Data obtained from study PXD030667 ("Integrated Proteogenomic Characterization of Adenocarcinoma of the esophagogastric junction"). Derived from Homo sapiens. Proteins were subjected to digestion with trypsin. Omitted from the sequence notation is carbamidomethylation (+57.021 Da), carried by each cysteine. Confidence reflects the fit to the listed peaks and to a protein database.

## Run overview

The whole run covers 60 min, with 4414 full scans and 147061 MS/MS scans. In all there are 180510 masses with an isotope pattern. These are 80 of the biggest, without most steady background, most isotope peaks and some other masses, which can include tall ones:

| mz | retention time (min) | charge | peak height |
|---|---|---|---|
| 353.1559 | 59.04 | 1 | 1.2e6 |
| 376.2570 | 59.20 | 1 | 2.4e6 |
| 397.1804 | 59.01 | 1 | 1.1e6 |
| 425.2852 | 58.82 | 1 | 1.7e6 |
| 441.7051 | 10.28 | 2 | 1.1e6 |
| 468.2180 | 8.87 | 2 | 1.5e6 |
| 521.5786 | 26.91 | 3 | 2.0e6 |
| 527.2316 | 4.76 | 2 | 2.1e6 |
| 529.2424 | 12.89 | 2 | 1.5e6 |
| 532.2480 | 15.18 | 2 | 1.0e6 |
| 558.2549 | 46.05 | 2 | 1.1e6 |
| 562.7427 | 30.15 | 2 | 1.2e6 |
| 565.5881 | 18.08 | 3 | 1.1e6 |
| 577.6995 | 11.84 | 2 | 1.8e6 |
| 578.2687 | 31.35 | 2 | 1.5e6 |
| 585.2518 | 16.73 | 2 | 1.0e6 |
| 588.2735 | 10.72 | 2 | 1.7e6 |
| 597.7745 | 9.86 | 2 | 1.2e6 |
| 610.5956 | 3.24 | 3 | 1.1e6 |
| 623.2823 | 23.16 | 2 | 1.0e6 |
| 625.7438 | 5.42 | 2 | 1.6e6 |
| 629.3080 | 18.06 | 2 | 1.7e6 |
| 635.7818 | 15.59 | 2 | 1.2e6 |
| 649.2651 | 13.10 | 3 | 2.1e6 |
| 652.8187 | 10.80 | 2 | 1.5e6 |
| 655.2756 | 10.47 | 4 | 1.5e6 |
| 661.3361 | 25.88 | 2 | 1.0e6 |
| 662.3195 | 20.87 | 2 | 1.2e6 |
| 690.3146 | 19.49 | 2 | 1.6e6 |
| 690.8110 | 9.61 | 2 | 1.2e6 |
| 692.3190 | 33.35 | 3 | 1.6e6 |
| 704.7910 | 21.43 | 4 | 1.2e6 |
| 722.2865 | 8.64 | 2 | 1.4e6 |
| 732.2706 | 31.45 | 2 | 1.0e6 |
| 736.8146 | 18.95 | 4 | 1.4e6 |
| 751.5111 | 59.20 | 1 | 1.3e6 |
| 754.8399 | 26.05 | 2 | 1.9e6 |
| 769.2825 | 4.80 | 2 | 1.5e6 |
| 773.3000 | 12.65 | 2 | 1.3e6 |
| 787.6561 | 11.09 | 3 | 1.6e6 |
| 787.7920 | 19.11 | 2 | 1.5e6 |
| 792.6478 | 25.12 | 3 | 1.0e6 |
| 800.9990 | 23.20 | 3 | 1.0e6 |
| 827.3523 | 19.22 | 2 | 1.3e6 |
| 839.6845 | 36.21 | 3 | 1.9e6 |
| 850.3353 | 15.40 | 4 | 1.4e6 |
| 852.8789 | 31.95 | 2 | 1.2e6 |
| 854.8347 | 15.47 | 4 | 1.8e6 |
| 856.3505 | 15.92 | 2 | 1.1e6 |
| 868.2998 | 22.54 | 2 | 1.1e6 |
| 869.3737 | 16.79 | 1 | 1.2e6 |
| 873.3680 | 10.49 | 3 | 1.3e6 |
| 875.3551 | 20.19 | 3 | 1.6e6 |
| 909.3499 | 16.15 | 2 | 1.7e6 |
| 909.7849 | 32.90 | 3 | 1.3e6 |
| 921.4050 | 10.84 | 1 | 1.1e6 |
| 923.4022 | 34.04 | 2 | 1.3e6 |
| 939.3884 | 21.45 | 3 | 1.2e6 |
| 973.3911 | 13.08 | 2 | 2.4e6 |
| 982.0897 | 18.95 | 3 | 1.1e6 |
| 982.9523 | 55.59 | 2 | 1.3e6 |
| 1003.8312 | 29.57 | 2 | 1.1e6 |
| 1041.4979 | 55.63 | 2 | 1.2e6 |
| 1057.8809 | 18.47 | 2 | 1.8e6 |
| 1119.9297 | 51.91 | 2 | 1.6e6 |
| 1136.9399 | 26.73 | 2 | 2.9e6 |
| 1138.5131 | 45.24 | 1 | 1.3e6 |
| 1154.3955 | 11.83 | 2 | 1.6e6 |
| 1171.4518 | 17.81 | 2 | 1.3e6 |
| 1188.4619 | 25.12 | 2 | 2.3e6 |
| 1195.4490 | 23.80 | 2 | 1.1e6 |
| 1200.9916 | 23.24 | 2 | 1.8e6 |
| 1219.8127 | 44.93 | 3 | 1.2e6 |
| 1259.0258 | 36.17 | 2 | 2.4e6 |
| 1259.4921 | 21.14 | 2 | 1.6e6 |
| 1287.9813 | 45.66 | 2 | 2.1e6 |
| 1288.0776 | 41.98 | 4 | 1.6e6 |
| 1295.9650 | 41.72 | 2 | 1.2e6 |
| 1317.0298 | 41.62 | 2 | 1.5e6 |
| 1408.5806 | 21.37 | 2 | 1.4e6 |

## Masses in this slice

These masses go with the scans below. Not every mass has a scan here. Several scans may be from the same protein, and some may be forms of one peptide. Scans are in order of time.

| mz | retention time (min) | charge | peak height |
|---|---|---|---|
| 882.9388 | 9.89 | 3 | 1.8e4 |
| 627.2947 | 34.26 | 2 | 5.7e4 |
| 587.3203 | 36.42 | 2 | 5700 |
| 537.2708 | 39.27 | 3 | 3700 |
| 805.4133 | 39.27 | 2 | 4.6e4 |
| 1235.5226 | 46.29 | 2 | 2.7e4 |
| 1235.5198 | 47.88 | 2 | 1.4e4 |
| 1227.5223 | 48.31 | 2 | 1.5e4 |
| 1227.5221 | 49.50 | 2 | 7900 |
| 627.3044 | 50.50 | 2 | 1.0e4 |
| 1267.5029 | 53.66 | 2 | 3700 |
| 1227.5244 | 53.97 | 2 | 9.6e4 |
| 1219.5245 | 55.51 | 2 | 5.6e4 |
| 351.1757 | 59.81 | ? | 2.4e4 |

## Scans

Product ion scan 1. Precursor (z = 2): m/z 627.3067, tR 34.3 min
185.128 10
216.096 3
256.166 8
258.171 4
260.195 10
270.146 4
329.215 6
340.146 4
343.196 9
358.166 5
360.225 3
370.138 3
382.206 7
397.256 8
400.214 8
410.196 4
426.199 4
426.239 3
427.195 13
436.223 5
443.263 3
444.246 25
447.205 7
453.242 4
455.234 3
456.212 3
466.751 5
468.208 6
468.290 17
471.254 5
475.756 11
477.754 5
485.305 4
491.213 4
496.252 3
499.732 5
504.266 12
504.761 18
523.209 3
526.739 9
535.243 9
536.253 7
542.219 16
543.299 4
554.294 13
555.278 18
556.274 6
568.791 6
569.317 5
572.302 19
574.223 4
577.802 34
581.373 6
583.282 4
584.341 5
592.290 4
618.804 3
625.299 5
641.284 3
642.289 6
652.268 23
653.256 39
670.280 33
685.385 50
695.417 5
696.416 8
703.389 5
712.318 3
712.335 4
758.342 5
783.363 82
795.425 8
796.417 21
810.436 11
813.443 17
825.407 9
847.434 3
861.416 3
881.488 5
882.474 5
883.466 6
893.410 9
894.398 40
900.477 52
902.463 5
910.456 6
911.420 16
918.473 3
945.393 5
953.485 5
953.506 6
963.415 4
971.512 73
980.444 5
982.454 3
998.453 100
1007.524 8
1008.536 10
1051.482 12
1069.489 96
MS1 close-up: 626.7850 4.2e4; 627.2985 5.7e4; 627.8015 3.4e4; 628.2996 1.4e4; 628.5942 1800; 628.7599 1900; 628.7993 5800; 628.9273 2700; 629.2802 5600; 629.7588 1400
Sequence: ALASQLQDS(ph)LK (0.99)
Protein: Vinculin (VCL, P18206)
Marked peaks:
m/z 185.128: b2
m/z 216.096: SQ internal
m/z 256.166: b3
m/z 260.195: y2
m/z 329.215: y3-H3PO4
m/z 343.196: b4
m/z 427.195: y3
m/z 443.263: a5
m/z 444.246: y4-H3PO4
m/z 447.205: y7-H2O^2+
m/z 453.242: b5-H2O
m/z 456.212: y7^2+
m/z 471.254: b5
m/z 491.213: y8-NH3^2+
m/z 499.732: y8^2+
m/z 526.739: y9-NH3^2+
m/z 535.243: y9^2+
m/z 542.219: y4
m/z 572.302: y5-H3PO4
m/z 583.282: y10-NH3^2+
m/z 584.341: b6
m/z 652.268: y5-H2O
m/z 653.256: y5-NH3
m/z 670.280: y5
m/z 685.385: y6-H3PO4
m/z 783.363: y6
m/z 813.443: y7-H3PO4
m/z 893.410: y7-H2O
m/z 894.398: y7-NH3
m/z 900.477: y8-H3PO4
m/z 911.420: y7
m/z 971.512: y9-H3PO4
m/z 980.444: y8-H2O
m/z 998.453: y8
m/z 1051.482: y9-H2O
m/z 1069.489: y9

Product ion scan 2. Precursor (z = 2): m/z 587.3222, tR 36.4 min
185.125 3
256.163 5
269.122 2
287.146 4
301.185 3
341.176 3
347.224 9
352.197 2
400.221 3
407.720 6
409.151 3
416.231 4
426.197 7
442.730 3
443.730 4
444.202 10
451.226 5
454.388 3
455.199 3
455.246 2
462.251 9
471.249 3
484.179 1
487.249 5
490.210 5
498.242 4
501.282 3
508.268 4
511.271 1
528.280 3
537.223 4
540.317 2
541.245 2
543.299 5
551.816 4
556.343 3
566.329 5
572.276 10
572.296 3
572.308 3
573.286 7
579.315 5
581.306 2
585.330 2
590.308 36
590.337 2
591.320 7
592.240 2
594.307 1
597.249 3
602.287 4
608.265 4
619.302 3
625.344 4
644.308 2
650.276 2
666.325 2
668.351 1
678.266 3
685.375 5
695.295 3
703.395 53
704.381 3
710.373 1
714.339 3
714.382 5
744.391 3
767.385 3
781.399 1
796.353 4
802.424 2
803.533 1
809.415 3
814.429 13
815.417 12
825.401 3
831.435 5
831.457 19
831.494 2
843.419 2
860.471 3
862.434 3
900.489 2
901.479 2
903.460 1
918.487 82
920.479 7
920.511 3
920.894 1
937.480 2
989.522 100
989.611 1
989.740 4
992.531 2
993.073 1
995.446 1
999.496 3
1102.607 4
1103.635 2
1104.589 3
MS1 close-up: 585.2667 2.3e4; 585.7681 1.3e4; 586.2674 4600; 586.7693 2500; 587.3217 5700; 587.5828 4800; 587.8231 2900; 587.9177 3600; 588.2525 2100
Against scan 1, this peptide measures about 79.97 Da lighter. Recurring here: that scan's b2, b3 and b5. Moved by the same mass: scan 1's y3 to 347.224, y4 to 462.251, y5 to 590.308, y6 to 703.395, y7 to 831.457.
Sequence: ALASQLQDSLK (0.99)
Protein: Vinculin (VCL, P18206)
Marked peaks:
m/z 185.125: b2
m/z 256.163: b3
m/z 287.146: y5-NH3^2+
m/z 347.224: y3
m/z 352.197: y6^2+
m/z 407.720: y7-NH3^2+
m/z 416.231: y7^2+
m/z 444.202: LQDS internal
m/z 451.226: y8-NH3^2+
m/z 462.251: y4
m/z 471.249: b5
m/z 543.299: y10-NH3^2+
m/z 551.816: y10^2+
m/z 566.329: b6-H2O
m/z 572.308: y5-H2O
m/z 573.286: y5-NH3
m/z 590.308: y5
m/z 685.375: y6-H2O
m/z 703.395: y6
m/z 809.415: b8-H2O
m/z 814.429: y7-NH3
m/z 831.457: y7
m/z 900.489: y8-H2O
m/z 901.479: y8-NH3
m/z 918.487: y8
m/z 989.522: y9
m/z 1102.607: y10

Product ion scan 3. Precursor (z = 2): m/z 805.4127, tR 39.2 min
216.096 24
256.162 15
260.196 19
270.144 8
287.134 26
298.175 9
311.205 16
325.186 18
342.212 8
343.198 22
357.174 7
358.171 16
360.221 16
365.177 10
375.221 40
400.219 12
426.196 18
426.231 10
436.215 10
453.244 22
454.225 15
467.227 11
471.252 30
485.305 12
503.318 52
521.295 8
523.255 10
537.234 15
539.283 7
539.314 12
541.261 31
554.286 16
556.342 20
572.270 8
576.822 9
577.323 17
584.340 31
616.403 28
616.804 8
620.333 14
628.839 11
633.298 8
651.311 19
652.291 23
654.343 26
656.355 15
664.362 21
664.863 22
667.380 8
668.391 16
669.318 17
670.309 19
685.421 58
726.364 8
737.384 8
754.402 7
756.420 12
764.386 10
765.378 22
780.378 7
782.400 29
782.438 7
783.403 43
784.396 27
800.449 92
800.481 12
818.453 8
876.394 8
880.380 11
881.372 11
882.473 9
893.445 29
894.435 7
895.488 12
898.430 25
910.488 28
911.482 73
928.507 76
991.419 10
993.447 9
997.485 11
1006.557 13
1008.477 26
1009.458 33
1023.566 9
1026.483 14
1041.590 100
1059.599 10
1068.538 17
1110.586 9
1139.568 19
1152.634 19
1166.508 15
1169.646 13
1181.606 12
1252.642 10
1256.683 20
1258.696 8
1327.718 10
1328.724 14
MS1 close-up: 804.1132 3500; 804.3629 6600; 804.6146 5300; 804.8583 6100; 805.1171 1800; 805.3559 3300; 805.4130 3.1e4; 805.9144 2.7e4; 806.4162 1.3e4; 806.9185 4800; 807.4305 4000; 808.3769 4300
Relative to scan 1, the neutral mass is about 356.21 Da heavier. Recurring here: that scan's b3, b4, b5, b6 and y2. Moved by the same mass: scan 1's y3 to 783.403 (y6 here), y4 to 898.430 (y7 here), y5 to 1026.483 (y8 here), y6 to 1139.568 (y9 here).
Sequence: ALASQLQDS(ph)LKDLK (0.99)
Protein: Vinculin (VCL, P18206)
Marked peaks:
m/z 216.096: SQ internal
m/z 256.162: b3
m/z 260.196: y2
m/z 287.134: ASQ internal
m/z 325.186: b4-H2O
m/z 343.198: b4
m/z 357.174: LQD internal
m/z 375.221: y3
m/z 400.219: LASQ internal
m/z 453.244: b5-H2O
m/z 454.225: b5-NH3
m/z 471.252: b5
m/z 485.305: y4-H2O
m/z 503.318: y4
m/z 521.295: y9-H3PO4^2+
m/z 556.342: a6
m/z 584.340: b6
m/z 616.403: y5
m/z 628.839: y11-H3PO4^2+
m/z 664.362: y12-H3PO4^2+
m/z 664.863: y12-H3PO4^2+ isotope
m/z 669.318: y11-NH3^2+
m/z 685.421: y6-H3PO4
m/z 756.420: precursor-H3PO4^2+
m/z 765.378: y6-H2O
m/z 783.403: y6
m/z 800.449: y7-H3PO4
m/z 898.430: y7
m/z 928.507: y8-H3PO4
m/z 1008.477: y8-H2O
m/z 1009.458: y8-NH3
m/z 1026.483: y8
m/z 1041.590: y9-H3PO4
m/z 1139.568: y9
m/z 1169.646: y10-H3PO4
m/z 1252.642: b12-H3PO4
m/z 1256.683: y11-H3PO4
m/z 1327.718: y12-H3PO4
m/z 1328.724: y12-H3PO4 isotope

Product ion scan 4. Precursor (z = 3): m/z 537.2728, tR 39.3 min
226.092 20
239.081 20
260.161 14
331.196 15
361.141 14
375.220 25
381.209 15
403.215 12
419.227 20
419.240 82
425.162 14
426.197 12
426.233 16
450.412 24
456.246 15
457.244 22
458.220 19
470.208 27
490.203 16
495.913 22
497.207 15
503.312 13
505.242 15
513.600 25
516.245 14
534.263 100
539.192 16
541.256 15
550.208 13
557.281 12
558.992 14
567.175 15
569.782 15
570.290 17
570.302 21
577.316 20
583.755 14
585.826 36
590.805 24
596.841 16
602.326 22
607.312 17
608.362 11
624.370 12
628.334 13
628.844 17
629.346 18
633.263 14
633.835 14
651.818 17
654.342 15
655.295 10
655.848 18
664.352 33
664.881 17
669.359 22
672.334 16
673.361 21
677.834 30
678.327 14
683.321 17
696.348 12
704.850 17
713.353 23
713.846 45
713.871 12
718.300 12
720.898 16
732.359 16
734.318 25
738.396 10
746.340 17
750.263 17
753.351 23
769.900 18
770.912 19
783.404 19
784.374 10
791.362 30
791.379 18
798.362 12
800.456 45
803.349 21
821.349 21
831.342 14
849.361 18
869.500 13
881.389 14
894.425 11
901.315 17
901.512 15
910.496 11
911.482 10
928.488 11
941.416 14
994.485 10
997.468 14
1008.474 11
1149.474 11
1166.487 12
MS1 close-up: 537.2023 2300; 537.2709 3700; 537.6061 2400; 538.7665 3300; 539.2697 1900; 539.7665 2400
The same neutral mass as scan 3, at another charge and at about the same time. The peaks in common include that scan's y3, y4 and y6.
Sequence: ALASQLQDS(ph)LKDLK (0.99)
Protein: Vinculin (VCL, P18206)
Marked peaks:
m/z 375.220: y3
m/z 503.312: y4
m/z 505.242: y8-NH3^2+
m/z 513.600: y13^3+
m/z 570.290: y9^2+
m/z 628.844: y11-H3PO4^2+
m/z 629.346: y11-H3PO4^2+ isotope
m/z 677.834: y11^2+
m/z 704.850: y12-NH3^2+
m/z 713.353: y12^2+
m/z 720.898: y13-H3PO4^2+
m/z 732.359: b13^2+
m/z 769.900: y13^2+
m/z 783.404: y6
m/z 800.456: y7-H3PO4
m/z 881.389: y7-NH3
m/z 1008.474: y8-H2O

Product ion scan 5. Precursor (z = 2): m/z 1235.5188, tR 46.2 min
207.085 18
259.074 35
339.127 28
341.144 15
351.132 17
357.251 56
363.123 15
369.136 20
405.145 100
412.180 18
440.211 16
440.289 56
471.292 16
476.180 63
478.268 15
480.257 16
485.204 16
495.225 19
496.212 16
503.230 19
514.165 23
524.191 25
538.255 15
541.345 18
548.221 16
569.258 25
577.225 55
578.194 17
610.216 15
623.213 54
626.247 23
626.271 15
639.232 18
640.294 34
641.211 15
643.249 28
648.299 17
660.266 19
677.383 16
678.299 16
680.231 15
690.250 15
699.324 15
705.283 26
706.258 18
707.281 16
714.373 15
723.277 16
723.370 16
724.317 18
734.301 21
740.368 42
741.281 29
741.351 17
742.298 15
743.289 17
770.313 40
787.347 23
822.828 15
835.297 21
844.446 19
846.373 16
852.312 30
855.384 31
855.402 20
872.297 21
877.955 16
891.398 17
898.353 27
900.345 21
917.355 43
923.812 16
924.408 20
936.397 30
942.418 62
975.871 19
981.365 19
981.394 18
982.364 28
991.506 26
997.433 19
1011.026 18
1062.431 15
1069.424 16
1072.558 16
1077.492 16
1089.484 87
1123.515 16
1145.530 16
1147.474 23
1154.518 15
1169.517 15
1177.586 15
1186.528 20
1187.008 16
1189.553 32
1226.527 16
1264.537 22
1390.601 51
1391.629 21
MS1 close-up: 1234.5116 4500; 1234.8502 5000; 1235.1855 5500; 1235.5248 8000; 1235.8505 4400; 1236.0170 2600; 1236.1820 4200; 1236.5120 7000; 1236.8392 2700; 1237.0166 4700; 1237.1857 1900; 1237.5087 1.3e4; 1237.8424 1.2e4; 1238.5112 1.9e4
Sequence: M(ox)QEAM(ox)TQEVSDVFSDTTT(ph)PIK (0.98)
Protein: Vinculin (VCL, P18206)
Marked peaks:
m/z 259.074: b2-NH3
m/z 341.144: b3-CH4SO
m/z 357.251: y3
m/z 405.145: b3
m/z 412.180: b4-CH4SO
m/z 440.289: y4-H3PO4
m/z 476.180: b4
m/z 538.255: y4
m/z 541.345: y5-H3PO4
m/z 623.213: b5
m/z 660.266: b6-CH4SO
m/z 706.258: b6-H2O
m/z 740.368: y6
m/z 835.297: b7-NH3
m/z 844.446: y8-H3PO4
m/z 852.312: b7
m/z 855.384: y7
m/z 924.408: y16^2+
m/z 942.418: y8
m/z 981.365: b8
m/z 991.506: y9-H3PO4
m/z 1062.431: b9-H2O
m/z 1089.484: y9
m/z 1186.528: precursor-H3PO4^2+
m/z 1226.527: precursor-H2O^2+
m/z 1390.601: y12

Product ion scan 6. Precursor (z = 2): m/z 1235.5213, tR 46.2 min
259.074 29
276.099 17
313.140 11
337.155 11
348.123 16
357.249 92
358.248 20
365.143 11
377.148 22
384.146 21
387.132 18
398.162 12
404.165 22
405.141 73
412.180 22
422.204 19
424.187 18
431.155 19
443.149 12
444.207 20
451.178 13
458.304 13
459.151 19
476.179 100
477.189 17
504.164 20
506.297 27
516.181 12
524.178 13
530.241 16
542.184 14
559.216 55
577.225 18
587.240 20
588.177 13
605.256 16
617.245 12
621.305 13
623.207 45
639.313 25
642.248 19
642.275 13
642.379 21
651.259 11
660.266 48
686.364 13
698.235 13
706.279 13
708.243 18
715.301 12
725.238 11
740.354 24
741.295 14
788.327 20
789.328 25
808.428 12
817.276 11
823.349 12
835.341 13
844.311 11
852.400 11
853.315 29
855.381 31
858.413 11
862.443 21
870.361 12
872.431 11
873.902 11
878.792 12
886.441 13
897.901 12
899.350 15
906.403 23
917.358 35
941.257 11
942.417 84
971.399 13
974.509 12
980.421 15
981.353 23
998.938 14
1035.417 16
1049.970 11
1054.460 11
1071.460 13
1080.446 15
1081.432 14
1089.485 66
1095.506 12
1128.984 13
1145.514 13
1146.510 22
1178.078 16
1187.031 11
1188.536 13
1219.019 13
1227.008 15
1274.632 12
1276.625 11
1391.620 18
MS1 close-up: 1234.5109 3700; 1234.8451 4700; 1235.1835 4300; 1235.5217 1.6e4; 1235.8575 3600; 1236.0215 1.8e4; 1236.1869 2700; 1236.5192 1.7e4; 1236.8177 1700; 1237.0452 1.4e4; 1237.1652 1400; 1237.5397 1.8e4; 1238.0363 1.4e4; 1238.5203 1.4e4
The same precursor as scan 5 and at about the same time. A modification may sit on another residue here, which would move the fragments between the two sites. Recurring here: scan 5's b4, b5, b8, y3, y6, y7, y8 and y9.
Sequence: M(ox)QEAM(ox)TQEVSDVFSDTT(ph)TPIK (0.50); or M(ox)QEAM(ox)TQEVSDVFSDTTT(ph)PIK (0.40); or M(ox)QEAM(ox)TQEVSDVFSDT(ph)TTPIK (0.10)
The doubt is over which residue is modified.
Protein: Vinculin (VCL, P18206)
Marked peaks (first sequence):
m/z 259.074: b2-NH3
m/z 276.099: b2
m/z 348.123: EAM(ox) internal
m/z 357.249: y3
m/z 377.148: a3
m/z 387.132: b3-H2O
m/z 405.141: b3
m/z 412.180: b4-CH4SO
m/z 444.207: QEVS internal
m/z 451.178: FSDT internal
m/z 458.304: y4
m/z 459.151: b4-NH3
m/z 476.179: b4
m/z 559.216: b5-CH4SO
m/z 621.305: y5-H2O
m/z 623.207: b5
m/z 639.313: y5
m/z 642.379: y6-H3PO4
m/z 660.266: b6-CH4SO
m/z 740.354: y6
m/z 788.327: b7-CH4SO
m/z 855.381: y7
m/z 873.902: y15^2+
m/z 917.358: b8-CH4SO
m/z 942.417: y8
m/z 981.353: b8
m/z 1071.460: y9-H2O
m/z 1080.446: b9
m/z 1089.485: y9
m/z 1188.536: y10
m/z 1227.008: precursor-NH3^2+

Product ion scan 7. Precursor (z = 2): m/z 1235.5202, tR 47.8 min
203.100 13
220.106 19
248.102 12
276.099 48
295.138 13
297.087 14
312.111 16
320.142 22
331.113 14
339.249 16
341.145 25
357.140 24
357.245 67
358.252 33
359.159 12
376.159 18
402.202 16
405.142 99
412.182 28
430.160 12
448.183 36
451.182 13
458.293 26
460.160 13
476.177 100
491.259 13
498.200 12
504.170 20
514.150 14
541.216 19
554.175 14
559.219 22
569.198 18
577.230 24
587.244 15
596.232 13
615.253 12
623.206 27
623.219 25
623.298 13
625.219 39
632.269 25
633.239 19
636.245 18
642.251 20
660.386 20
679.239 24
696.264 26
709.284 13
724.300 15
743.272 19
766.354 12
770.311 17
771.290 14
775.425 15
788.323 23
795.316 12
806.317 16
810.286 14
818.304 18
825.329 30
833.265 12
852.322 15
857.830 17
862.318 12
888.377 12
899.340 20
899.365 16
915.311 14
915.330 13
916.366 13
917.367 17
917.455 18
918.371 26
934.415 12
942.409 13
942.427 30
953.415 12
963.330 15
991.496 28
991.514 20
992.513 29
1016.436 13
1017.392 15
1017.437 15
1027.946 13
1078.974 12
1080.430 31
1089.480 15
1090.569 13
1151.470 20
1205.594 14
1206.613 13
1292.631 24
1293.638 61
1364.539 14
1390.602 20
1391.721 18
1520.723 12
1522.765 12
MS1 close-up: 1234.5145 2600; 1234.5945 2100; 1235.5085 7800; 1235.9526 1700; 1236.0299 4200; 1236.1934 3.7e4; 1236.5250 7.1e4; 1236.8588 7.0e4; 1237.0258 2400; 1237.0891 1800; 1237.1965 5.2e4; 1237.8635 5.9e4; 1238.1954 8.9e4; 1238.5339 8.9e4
The same precursor as scan 5, but 2 min later. A modification may sit on another residue here, which would move the fragments between the two sites. The peaks in common include that scan's b3, b4, b5, b7, y3, y8, y9 and y12.
Sequence: M(ox)QEAM(ox)TQEVSDVFS(ph)DTTTPIK (0.95)
Protein: Vinculin (VCL, P18206)
Marked peaks:
m/z 248.102: a2
m/z 276.099: b2
m/z 341.145: b3-CH4SO
m/z 357.245: y3
m/z 405.142: b3
m/z 412.182: b4-CH4SO
m/z 448.183: a4
m/z 458.293: y4
m/z 476.177: b4
m/z 559.219: b5-CH4SO
m/z 623.219: b5
m/z 660.386: y6
m/z 775.425: y7
m/z 788.323: b7-CH4SO
m/z 852.322: b7
m/z 917.367: b8-CH4SO
m/z 942.427: y8
m/z 963.330: b8-H2O
m/z 991.514: y9-H3PO4
m/z 1016.436: b9-CH4SO
m/z 1017.437: b9-CH4SO isotope
m/z 1080.430: b9
m/z 1089.480: y9
m/z 1090.569: y10-H3PO4
m/z 1205.594: y11-H3PO4
m/z 1292.631: y12-H3PO4
m/z 1364.539: b12-NH3
m/z 1390.602: y12
m/z 1391.721: y13-H3PO4
m/z 1520.723: y14-H3PO4

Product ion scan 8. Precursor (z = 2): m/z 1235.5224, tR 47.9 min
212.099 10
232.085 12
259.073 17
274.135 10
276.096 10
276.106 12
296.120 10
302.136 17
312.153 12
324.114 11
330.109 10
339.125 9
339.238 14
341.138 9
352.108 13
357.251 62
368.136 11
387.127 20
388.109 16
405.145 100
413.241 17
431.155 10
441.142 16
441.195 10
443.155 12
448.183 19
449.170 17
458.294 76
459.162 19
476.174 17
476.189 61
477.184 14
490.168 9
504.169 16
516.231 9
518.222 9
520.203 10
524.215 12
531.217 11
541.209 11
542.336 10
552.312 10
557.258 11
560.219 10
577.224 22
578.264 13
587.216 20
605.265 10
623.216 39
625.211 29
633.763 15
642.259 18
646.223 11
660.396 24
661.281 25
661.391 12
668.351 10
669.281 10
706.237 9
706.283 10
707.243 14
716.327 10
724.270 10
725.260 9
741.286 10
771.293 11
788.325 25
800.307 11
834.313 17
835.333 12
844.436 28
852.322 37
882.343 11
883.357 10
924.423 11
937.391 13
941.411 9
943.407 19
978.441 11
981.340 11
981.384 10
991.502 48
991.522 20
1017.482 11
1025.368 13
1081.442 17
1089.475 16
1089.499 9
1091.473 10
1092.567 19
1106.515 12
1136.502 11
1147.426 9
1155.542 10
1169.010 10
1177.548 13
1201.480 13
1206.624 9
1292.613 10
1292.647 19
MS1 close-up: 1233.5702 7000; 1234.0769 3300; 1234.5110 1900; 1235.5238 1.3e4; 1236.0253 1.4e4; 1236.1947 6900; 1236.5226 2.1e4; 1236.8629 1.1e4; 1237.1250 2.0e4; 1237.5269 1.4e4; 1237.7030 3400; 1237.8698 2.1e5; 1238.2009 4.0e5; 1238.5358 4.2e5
Same precursor as scan 7 and at about the same time. Recurring here: scan 7's b3, b4, b5, b7, y3, y4, y6 and y9.
Sequence: M(ox)QEAM(ox)TQEVSDVFS(ph)DTTTPIK (0.95)
Protein: Vinculin (VCL, P18206)
Marked peaks:
m/z 259.073: b2-NH3
m/z 276.106: b2
m/z 302.136: VSD internal
m/z 339.238: y3-H2O
m/z 357.251: y3
m/z 387.127: b3-H2O
m/z 405.145: b3
m/z 413.241: TTPI internal
m/z 449.170: EAM(ox)T internal
m/z 458.294: y4
m/z 459.162: b4-NH3
m/z 476.174: b4
m/z 623.216: b5
m/z 660.396: y6
m/z 707.243: b6-NH3
m/z 724.270: b6
m/z 788.325: b7-CH4SO
m/z 834.313: b7-H2O
m/z 844.436: y8-H3PO4
m/z 852.322: b7
m/z 924.423: y16^2+
m/z 981.384: b8
m/z 991.502: y9-H3PO4
m/z 1089.475: y9
m/z 1292.647: y12-H3PO4

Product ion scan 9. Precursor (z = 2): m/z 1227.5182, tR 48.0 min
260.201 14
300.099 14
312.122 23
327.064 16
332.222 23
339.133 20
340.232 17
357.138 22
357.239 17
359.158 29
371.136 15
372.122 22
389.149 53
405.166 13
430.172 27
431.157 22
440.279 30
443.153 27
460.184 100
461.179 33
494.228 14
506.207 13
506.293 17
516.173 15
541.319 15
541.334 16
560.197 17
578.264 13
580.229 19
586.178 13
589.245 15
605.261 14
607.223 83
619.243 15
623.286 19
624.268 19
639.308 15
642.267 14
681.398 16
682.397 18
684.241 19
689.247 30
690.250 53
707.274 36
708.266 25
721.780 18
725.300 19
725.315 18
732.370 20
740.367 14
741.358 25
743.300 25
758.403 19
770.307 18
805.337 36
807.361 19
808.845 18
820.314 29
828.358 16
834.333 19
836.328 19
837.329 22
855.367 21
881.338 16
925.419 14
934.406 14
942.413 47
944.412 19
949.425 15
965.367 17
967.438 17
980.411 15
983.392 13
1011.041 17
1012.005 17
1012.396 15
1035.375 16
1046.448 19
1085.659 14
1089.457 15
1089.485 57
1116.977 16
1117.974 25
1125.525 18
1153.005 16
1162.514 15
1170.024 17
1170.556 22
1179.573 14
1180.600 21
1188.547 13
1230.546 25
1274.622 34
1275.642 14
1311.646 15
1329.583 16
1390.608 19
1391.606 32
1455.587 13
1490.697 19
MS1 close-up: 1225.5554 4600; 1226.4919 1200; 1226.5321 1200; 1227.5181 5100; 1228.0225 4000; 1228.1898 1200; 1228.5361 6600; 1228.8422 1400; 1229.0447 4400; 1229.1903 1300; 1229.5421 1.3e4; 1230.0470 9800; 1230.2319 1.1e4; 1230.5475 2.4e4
Relative to scan 5, the neutral mass is about 16.00 Da lighter. Shared peaks include that scan's y8, y9 and y12. Shifted by that mass: that scan's b3 to 389.149, b4 to 460.184, b5 to 607.223, b7 to 836.328, b8 to 965.367.
Sequence: MQEAM(ox)TQEVSDVFSDTTT(ph)PIK (0.90); or MQEAM(ox)TQEVSDVFSDTT(ph)TPIK (0.05)
The doubt is over which residue is modified.
Protein: Vinculin (VCL, P18206)
Marked peaks (first sequence):
m/z 359.158: TQE internal
m/z 371.136: b3-H2O
m/z 372.122: b3-NH3
m/z 389.149: b3
m/z 440.279: y4-H3PO4
m/z 443.153: b4-NH3
m/z 460.184: b4
m/z 541.334: y5-H3PO4
m/z 607.223: b5
m/z 639.308: y5
m/z 690.250: b6-H2O
m/z 708.266: b6
m/z 836.328: b7
m/z 942.413: y8
m/z 965.367: b8
m/z 1089.457: y19-NH3^2+
m/z 1089.485: y9
m/z 1153.005: y20-H2O^2+
m/z 1170.556: y10-H2O
m/z 1188.547: y10
m/z 1390.608: y12
m/z 1391.606: y12 isotope

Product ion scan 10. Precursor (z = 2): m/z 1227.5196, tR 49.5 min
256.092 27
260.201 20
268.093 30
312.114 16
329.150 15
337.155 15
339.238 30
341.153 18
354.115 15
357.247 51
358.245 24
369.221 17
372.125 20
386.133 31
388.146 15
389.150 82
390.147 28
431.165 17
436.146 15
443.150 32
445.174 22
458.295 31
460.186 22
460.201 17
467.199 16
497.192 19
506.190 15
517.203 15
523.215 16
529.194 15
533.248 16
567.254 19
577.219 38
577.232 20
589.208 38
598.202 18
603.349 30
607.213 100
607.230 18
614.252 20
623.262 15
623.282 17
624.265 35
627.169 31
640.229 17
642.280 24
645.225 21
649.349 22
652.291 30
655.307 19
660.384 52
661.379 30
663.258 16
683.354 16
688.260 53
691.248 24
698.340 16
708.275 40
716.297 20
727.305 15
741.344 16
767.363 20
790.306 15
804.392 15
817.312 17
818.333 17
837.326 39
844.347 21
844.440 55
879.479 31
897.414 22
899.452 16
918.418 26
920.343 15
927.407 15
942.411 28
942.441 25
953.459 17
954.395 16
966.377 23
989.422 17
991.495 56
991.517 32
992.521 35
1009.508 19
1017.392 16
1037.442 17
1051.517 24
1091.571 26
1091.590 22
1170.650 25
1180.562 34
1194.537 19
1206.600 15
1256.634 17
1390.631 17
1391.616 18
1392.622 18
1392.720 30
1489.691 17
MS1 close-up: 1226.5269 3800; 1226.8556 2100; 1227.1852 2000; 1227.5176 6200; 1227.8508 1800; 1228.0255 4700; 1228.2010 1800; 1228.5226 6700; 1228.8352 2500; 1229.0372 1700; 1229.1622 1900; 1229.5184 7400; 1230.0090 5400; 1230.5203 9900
Same precursor as scan 9. A modification may sit on another residue here, which would move the fragments between the two sites. The peaks in common include that scan's b3, b4, b5, b6, y8 and y12.
Sequence: MQEAM(ox)TQEVSDVFS(ph)DTTTPIK (0.80); or MQEAM(ox)TQEVSDVFSDT(ph)TTPIK (0.10); or MQEAM(ox)TQEVSDVFSDTT(ph)TPIK (0.05)
The doubt is over which residue is modified.
Protein: Vinculin (VCL, P18206)
Marked peaks (first sequence):
m/z 260.201: y2
m/z 339.238: y3-H2O
m/z 357.247: y3
m/z 372.125: b3-NH3
m/z 389.150: b3
m/z 458.295: y4
m/z 460.186: b4
m/z 506.190: M(ox)TQE internal
m/z 589.208: b5-H2O
m/z 607.213: b5
m/z 652.291: y11^2+
m/z 660.384: y6
m/z 691.248: b6-NH3
m/z 708.275: b6
m/z 818.333: b7-H2O
m/z 844.440: y8-H3PO4
m/z 942.411: y8
m/z 989.422: y17-NH3^2+
m/z 991.517: y9-H3PO4
m/z 992.521: y9-H3PO4 isotope
m/z 1390.631: y12
m/z 1489.691: y13

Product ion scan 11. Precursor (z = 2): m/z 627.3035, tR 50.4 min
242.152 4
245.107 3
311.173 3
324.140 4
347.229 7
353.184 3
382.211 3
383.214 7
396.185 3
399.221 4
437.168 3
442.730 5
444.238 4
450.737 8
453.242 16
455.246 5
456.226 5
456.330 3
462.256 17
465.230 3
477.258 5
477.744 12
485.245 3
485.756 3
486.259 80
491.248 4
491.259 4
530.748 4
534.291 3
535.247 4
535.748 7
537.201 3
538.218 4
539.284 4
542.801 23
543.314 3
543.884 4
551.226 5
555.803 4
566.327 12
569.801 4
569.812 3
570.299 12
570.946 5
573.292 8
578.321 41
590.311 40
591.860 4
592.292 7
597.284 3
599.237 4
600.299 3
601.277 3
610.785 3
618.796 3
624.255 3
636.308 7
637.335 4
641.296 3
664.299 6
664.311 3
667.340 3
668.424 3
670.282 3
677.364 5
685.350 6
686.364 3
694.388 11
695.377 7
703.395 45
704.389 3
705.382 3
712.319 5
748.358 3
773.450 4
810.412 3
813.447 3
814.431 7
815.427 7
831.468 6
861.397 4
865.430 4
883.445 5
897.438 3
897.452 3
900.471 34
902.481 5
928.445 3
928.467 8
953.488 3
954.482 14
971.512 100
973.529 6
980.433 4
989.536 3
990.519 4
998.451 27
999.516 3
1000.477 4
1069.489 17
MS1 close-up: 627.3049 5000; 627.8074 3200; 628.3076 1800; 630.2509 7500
Same precursor as scan 1, but 16 min later. A modification may sit on another residue here, which would move the fragments between the two sites. Recurring here: that scan's y8, y9 and y9^2+.
Sequence: ALAS(ph)QLQDSLK (0.99)
Protein: Vinculin (VCL, P18206)
Marked peaks:
m/z 242.152: QL internal
m/z 347.229: y3
m/z 444.238: y4-H2O
m/z 450.737: y8-H3PO4^2+
m/z 453.242: b5-H3PO4
m/z 462.256: y4
m/z 486.259: y9-H3PO4^2+
m/z 535.247: y9^2+
m/z 542.801: y10-H3PO4^2+
m/z 551.226: b5
m/z 566.327: b6-H3PO4
m/z 573.292: y5-NH3
m/z 578.321: precursor-H3PO4^2+
m/z 590.311: y5
m/z 618.796: precursor-NH3^2+
m/z 636.308: a6
m/z 664.311: b6
m/z 686.364: y6-NH3
m/z 694.388: b7-H3PO4
m/z 703.395: y6
m/z 813.447: y7-H2O
m/z 814.431: y7-NH3
m/z 831.468: y7
m/z 900.471: y8-H3PO4
m/z 971.512: y9-H3PO4
m/z 980.433: y8-H2O
m/z 998.451: y8
m/z 1069.489: y9

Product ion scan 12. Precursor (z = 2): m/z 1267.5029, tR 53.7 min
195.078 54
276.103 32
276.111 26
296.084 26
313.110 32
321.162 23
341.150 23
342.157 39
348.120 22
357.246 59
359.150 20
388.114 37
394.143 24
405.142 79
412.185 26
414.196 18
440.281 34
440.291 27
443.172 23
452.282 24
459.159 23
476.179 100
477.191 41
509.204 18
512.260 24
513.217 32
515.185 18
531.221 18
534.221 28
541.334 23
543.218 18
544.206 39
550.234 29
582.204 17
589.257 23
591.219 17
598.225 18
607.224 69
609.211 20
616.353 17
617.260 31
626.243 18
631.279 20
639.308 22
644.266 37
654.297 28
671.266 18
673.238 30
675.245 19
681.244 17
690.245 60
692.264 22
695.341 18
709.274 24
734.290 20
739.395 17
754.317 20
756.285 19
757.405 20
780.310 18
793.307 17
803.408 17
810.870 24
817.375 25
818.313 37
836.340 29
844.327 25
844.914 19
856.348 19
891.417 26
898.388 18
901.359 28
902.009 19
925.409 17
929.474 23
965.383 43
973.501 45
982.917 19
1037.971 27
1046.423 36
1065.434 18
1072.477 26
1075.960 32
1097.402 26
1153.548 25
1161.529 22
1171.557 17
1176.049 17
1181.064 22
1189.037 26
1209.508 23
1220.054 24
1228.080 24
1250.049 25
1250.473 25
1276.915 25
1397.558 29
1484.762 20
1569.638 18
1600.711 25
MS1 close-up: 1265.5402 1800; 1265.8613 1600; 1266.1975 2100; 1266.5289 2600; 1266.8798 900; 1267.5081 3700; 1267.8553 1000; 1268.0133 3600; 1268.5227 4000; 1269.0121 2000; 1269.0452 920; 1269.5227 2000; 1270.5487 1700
Relative to scan 8, this peptide measures about 63.96 Da heavier. Recurring here: that scan's b2, b3, b4 and y3.
Sequence: M(ox)QEAMTQEVSDVFS(ph)DTTT(ph)PIK (0.75); or M(ox)QEAMTQEVS(ph)DVFSDTTT(ph)PIK (0.10); or M(ox)QEAMTQEVSDVFS(ph)DTT(ph)TPIK (0.05)
The doubt is over which residue is modified.
Protein: Vinculin (VCL, P18206)
Marked peaks (first sequence):
m/z 276.103: b2
m/z 357.246: y3
m/z 388.114: b3-NH3
m/z 405.142: b3
m/z 440.291: y4-H3PO4
m/z 459.159: b4-NH3
m/z 476.179: b4
m/z 541.334: y5-H3PO4
m/z 543.218: b5-CH4SO
m/z 607.224: b5
m/z 626.243: y10-NH3^2+
m/z 639.308: y5
m/z 644.266: b6-CH4SO
m/z 757.405: y7-H3PO4
m/z 818.313: b7-H2O
m/z 836.340: b7
m/z 965.383: b8
m/z 1046.423: b9-H2O
m/z 1065.434: y18^2+
m/z 1569.638: y13
m/z 1600.711: y14-H3PO4

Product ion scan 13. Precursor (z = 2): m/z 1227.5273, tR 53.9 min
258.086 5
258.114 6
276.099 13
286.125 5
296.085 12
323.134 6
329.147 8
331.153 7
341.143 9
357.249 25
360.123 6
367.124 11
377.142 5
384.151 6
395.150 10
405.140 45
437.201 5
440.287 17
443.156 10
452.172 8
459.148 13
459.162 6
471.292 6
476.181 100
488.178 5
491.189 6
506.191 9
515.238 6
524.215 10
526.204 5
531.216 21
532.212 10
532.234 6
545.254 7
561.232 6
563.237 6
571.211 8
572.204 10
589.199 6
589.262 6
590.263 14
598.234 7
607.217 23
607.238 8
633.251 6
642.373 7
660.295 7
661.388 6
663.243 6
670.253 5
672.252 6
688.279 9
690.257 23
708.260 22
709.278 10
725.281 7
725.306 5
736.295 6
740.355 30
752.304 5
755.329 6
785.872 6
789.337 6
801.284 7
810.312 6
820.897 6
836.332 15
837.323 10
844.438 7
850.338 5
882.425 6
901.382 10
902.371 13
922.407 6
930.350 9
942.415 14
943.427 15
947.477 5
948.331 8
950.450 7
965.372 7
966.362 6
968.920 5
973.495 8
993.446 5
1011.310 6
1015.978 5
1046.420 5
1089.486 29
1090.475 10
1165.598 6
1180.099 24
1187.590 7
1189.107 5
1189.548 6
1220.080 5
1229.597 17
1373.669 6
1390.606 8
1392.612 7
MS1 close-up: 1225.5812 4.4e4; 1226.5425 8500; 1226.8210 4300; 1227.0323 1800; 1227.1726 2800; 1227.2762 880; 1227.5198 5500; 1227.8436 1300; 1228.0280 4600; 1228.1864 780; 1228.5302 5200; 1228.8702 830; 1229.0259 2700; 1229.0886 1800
The same precursor as scan 9, but 6 min later. A modification may sit on another residue here, which would move the fragments between the two sites. The peaks in common include that scan's b5, b6, b7, b8, y8, y9 and y12.
Sequence: M(ox)QEAMTQEVSDVFSDTTT(ph)PIK (0.95)
Protein: Vinculin (VCL, P18206)
Marked peaks:
m/z 258.086: b2-H2O
m/z 276.099: b2
m/z 341.143: b3-CH4SO
m/z 357.249: y3
m/z 377.142: a3
m/z 405.140: b3
m/z 440.287: y4-H3PO4
m/z 459.148: b4-NH3
m/z 476.181: b4
m/z 589.199: b5-H2O
m/z 607.217: b5
m/z 642.373: y6-H3PO4
m/z 690.257: b6-H2O
m/z 708.260: b6
m/z 740.355: y6
m/z 836.332: b7
m/z 844.438: y8-H3PO4
m/z 942.415: y8
m/z 943.427: y8 isotope
m/z 948.331: b8-NH3
m/z 965.372: b8
m/z 1046.420: b9-H2O
m/z 1089.486: y9
m/z 1390.606: y12

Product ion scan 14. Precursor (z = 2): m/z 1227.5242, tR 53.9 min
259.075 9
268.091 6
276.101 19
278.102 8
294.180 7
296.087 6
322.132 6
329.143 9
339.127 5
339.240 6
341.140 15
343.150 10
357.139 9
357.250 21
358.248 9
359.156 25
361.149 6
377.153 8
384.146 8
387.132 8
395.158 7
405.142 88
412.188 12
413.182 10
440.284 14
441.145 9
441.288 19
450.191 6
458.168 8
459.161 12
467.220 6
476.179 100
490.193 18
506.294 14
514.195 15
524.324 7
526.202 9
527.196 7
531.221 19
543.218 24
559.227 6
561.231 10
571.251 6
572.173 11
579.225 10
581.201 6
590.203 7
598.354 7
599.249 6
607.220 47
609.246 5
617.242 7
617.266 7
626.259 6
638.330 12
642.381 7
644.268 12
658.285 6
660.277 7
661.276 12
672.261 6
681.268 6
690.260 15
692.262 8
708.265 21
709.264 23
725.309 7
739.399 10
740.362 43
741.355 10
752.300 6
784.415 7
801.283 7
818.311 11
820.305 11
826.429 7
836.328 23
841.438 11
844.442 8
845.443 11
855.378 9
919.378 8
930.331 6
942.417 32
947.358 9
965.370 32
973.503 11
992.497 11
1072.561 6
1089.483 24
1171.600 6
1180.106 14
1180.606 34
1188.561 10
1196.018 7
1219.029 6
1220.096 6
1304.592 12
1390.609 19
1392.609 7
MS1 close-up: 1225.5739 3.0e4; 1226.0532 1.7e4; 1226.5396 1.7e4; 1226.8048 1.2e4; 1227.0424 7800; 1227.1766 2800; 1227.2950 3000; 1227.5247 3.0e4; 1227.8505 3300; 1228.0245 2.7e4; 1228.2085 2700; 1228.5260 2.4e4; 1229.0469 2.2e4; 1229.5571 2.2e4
The same precursor as scan 13 and at about the same time. Recurring here: that scan's b6, b7, b8, y3, y6, y8, y9 and y12.
Sequence: M(ox)QEAMTQEVSDVFSDTTT(ph)PIK (0.95)
Protein: Vinculin (VCL, P18206)
Marked peaks:
m/z 259.075: b2-NH3
m/z 276.101: b2
m/z 329.143: QEA internal
m/z 339.240: y3-H2O
m/z 357.250: y3
m/z 359.156: TQE internal
m/z 377.153: a3
m/z 387.132: b3-H2O
m/z 405.142: b3
m/z 440.284: y4-H3PO4
m/z 458.168: b4-H2O
m/z 476.179: b4
m/z 490.193: MTQE internal
m/z 579.225: a5
m/z 607.220: b5
m/z 642.381: y6-H3PO4
m/z 644.268: b6-CH4SO
m/z 690.260: b6-H2O
m/z 708.265: b6
m/z 740.362: y6
m/z 818.311: b7-H2O
m/z 836.328: b7
m/z 844.442: y8-H3PO4
m/z 855.378: y7
m/z 942.417: y8
m/z 947.358: b8-H2O
m/z 965.370: b8
m/z 1089.483: y9
m/z 1188.561: y10
m/z 1390.609: y12

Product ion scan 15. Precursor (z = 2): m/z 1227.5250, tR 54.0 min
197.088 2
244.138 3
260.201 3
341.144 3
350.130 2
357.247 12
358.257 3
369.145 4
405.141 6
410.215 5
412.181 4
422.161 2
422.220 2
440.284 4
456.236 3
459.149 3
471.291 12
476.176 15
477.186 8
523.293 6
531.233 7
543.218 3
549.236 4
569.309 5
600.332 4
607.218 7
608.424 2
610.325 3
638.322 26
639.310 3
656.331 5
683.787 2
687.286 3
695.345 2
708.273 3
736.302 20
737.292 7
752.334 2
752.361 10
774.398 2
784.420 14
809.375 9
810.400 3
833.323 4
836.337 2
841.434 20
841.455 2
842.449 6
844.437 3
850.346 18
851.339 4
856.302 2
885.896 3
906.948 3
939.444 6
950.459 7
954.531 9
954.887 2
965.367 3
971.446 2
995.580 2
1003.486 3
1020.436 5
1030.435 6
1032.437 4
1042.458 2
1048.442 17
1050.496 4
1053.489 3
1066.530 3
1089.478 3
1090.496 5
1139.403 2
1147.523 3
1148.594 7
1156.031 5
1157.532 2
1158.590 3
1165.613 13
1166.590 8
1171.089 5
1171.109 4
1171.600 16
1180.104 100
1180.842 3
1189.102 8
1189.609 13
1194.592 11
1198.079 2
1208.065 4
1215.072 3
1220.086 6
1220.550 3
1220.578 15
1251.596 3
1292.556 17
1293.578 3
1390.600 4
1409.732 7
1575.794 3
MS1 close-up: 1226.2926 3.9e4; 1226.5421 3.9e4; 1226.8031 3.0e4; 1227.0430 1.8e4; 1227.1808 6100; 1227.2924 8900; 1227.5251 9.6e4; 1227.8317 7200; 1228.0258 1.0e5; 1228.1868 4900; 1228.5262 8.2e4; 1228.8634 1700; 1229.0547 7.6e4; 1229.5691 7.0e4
The same precursor as scan 14 and at about the same time. Shared peaks include that scan's b4, b5, b6, b7, b8, y3, y9 and y12.
Sequence: M(ox)QEAMTQEVSDVFSDTTT(ph)PIK (0.75); or M(ox)QEAMTQEVSDVFSDTT(ph)TPIK (0.10)
The doubt is over which residue is modified.
Protein: Vinculin (VCL, P18206)
Marked peaks (first sequence):
m/z 260.201: y2
m/z 341.144: b3-CH4SO
m/z 357.247: y3
m/z 405.141: b3
m/z 412.181: b4-CH4SO
m/z 440.284: y4-H3PO4
m/z 459.149: b4-NH3
m/z 476.176: b4
m/z 543.218: b5-CH4SO
m/z 607.218: b5
m/z 639.310: y5
m/z 687.286: y12-NH3^2+
m/z 708.273: b6
m/z 836.337: b7
m/z 844.437: y8-H3PO4
m/z 965.367: b8
m/z 1089.478: y9
m/z 1390.600: y12

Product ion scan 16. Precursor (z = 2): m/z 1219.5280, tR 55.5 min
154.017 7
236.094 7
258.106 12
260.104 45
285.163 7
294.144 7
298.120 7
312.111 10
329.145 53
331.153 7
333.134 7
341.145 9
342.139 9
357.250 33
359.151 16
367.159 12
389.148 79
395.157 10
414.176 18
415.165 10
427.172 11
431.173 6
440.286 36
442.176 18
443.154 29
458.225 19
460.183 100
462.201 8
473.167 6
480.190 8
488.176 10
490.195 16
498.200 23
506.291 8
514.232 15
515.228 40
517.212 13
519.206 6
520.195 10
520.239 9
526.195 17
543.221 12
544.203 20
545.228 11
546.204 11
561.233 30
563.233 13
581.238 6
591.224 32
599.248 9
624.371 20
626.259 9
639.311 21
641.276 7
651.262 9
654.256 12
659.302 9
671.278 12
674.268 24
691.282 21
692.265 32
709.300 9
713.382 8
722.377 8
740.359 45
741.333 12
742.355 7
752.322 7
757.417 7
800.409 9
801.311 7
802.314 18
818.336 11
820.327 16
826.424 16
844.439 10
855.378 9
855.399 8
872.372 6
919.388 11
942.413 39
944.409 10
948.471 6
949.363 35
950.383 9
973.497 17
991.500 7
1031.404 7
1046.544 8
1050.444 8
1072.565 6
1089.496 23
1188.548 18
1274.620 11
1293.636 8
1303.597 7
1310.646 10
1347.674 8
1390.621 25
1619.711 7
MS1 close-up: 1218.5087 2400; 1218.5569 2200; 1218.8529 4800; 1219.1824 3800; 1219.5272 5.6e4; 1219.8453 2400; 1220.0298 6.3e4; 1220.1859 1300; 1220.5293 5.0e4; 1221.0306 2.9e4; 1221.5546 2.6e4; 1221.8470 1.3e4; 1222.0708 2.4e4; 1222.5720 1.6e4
Compared with scan 9, this peptide measures about 15.98 Da lighter. Shared peaks include scan 9's b3, b4, y5, y8, y9, y10 and y12.
Sequence: MQEAMTQEVSDVFSDTTT(ph)PIK (0.98)
Protein: Vinculin (VCL, P18206)
Marked peaks:
m/z 258.106: QE internal
m/z 260.104: b2
m/z 329.145: QEA internal
m/z 357.250: y3
m/z 389.148: b3
m/z 431.173: EVSD internal
m/z 440.286: y4-H3PO4
m/z 442.176: b4-H2O
m/z 443.154: b4-NH3
m/z 458.225: TQEV internal
m/z 460.183: b4
m/z 490.195: MTQE internal
m/z 563.233: a5
m/z 591.224: b5
m/z 639.311: y5
m/z 674.268: b6-H2O
m/z 692.265: b6
m/z 740.359: y6
m/z 757.417: y7-H3PO4
m/z 802.314: b7-H2O
m/z 820.327: b7
m/z 844.439: y8-H3PO4
m/z 855.378: y7
m/z 942.413: y8
m/z 949.363: b8
m/z 991.500: y9-H3PO4
m/z 1031.404: b9-NH3
m/z 1089.496: y9
m/z 1188.548: y10
m/z 1303.597: y11
m/z 1390.621: y12

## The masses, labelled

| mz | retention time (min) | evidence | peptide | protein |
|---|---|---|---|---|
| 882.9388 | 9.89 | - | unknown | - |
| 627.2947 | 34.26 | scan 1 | ALASQLQDS(ph)LK | VCL |
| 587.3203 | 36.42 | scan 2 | ALASQLQDSLK | VCL |
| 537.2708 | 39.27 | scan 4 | ALASQLQDS(ph)LKDLK | VCL |
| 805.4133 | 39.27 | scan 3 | ALASQLQDS(ph)LKDLK | VCL |
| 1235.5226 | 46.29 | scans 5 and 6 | M(ox)QEAM(ox)TQEVSDVFSDTTT(ph)PIK | VCL |
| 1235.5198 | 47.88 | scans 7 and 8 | M(ox)QEAM(ox)TQEVSDVFS(ph)DTTTPIK | VCL |
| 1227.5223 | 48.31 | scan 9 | MQEAM(ox)TQEVSDVFSDTTT(ph)PIK (site uncertain) | VCL |
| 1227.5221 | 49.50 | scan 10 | MQEAM(ox)TQEVSDVFS(ph)DTTTPIK (site uncertain) | VCL |
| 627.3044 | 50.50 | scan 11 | ALAS(ph)QLQDSLK | VCL |
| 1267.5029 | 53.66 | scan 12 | M(ox)QEAMTQEVSDVFS(ph)DTTT(ph)PIK (site uncertain) | VCL |
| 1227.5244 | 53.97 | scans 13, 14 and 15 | M(ox)QEAMTQEVSDVFSDTTT(ph)PIK | VCL |
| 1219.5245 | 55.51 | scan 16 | MQEAMTQEVSDVFSDTTT(ph)PIK | VCL |
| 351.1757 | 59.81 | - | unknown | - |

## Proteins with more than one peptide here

- Scans 1, 2, 3, 4, 5, 6, 7, 8, 9, 10, 11, 12, 13, 14, 15 and 16: 3 peptides of Vinculin (VCL, P18206). These scans cover residues 571-584 and 587-607 of its 1134 residues.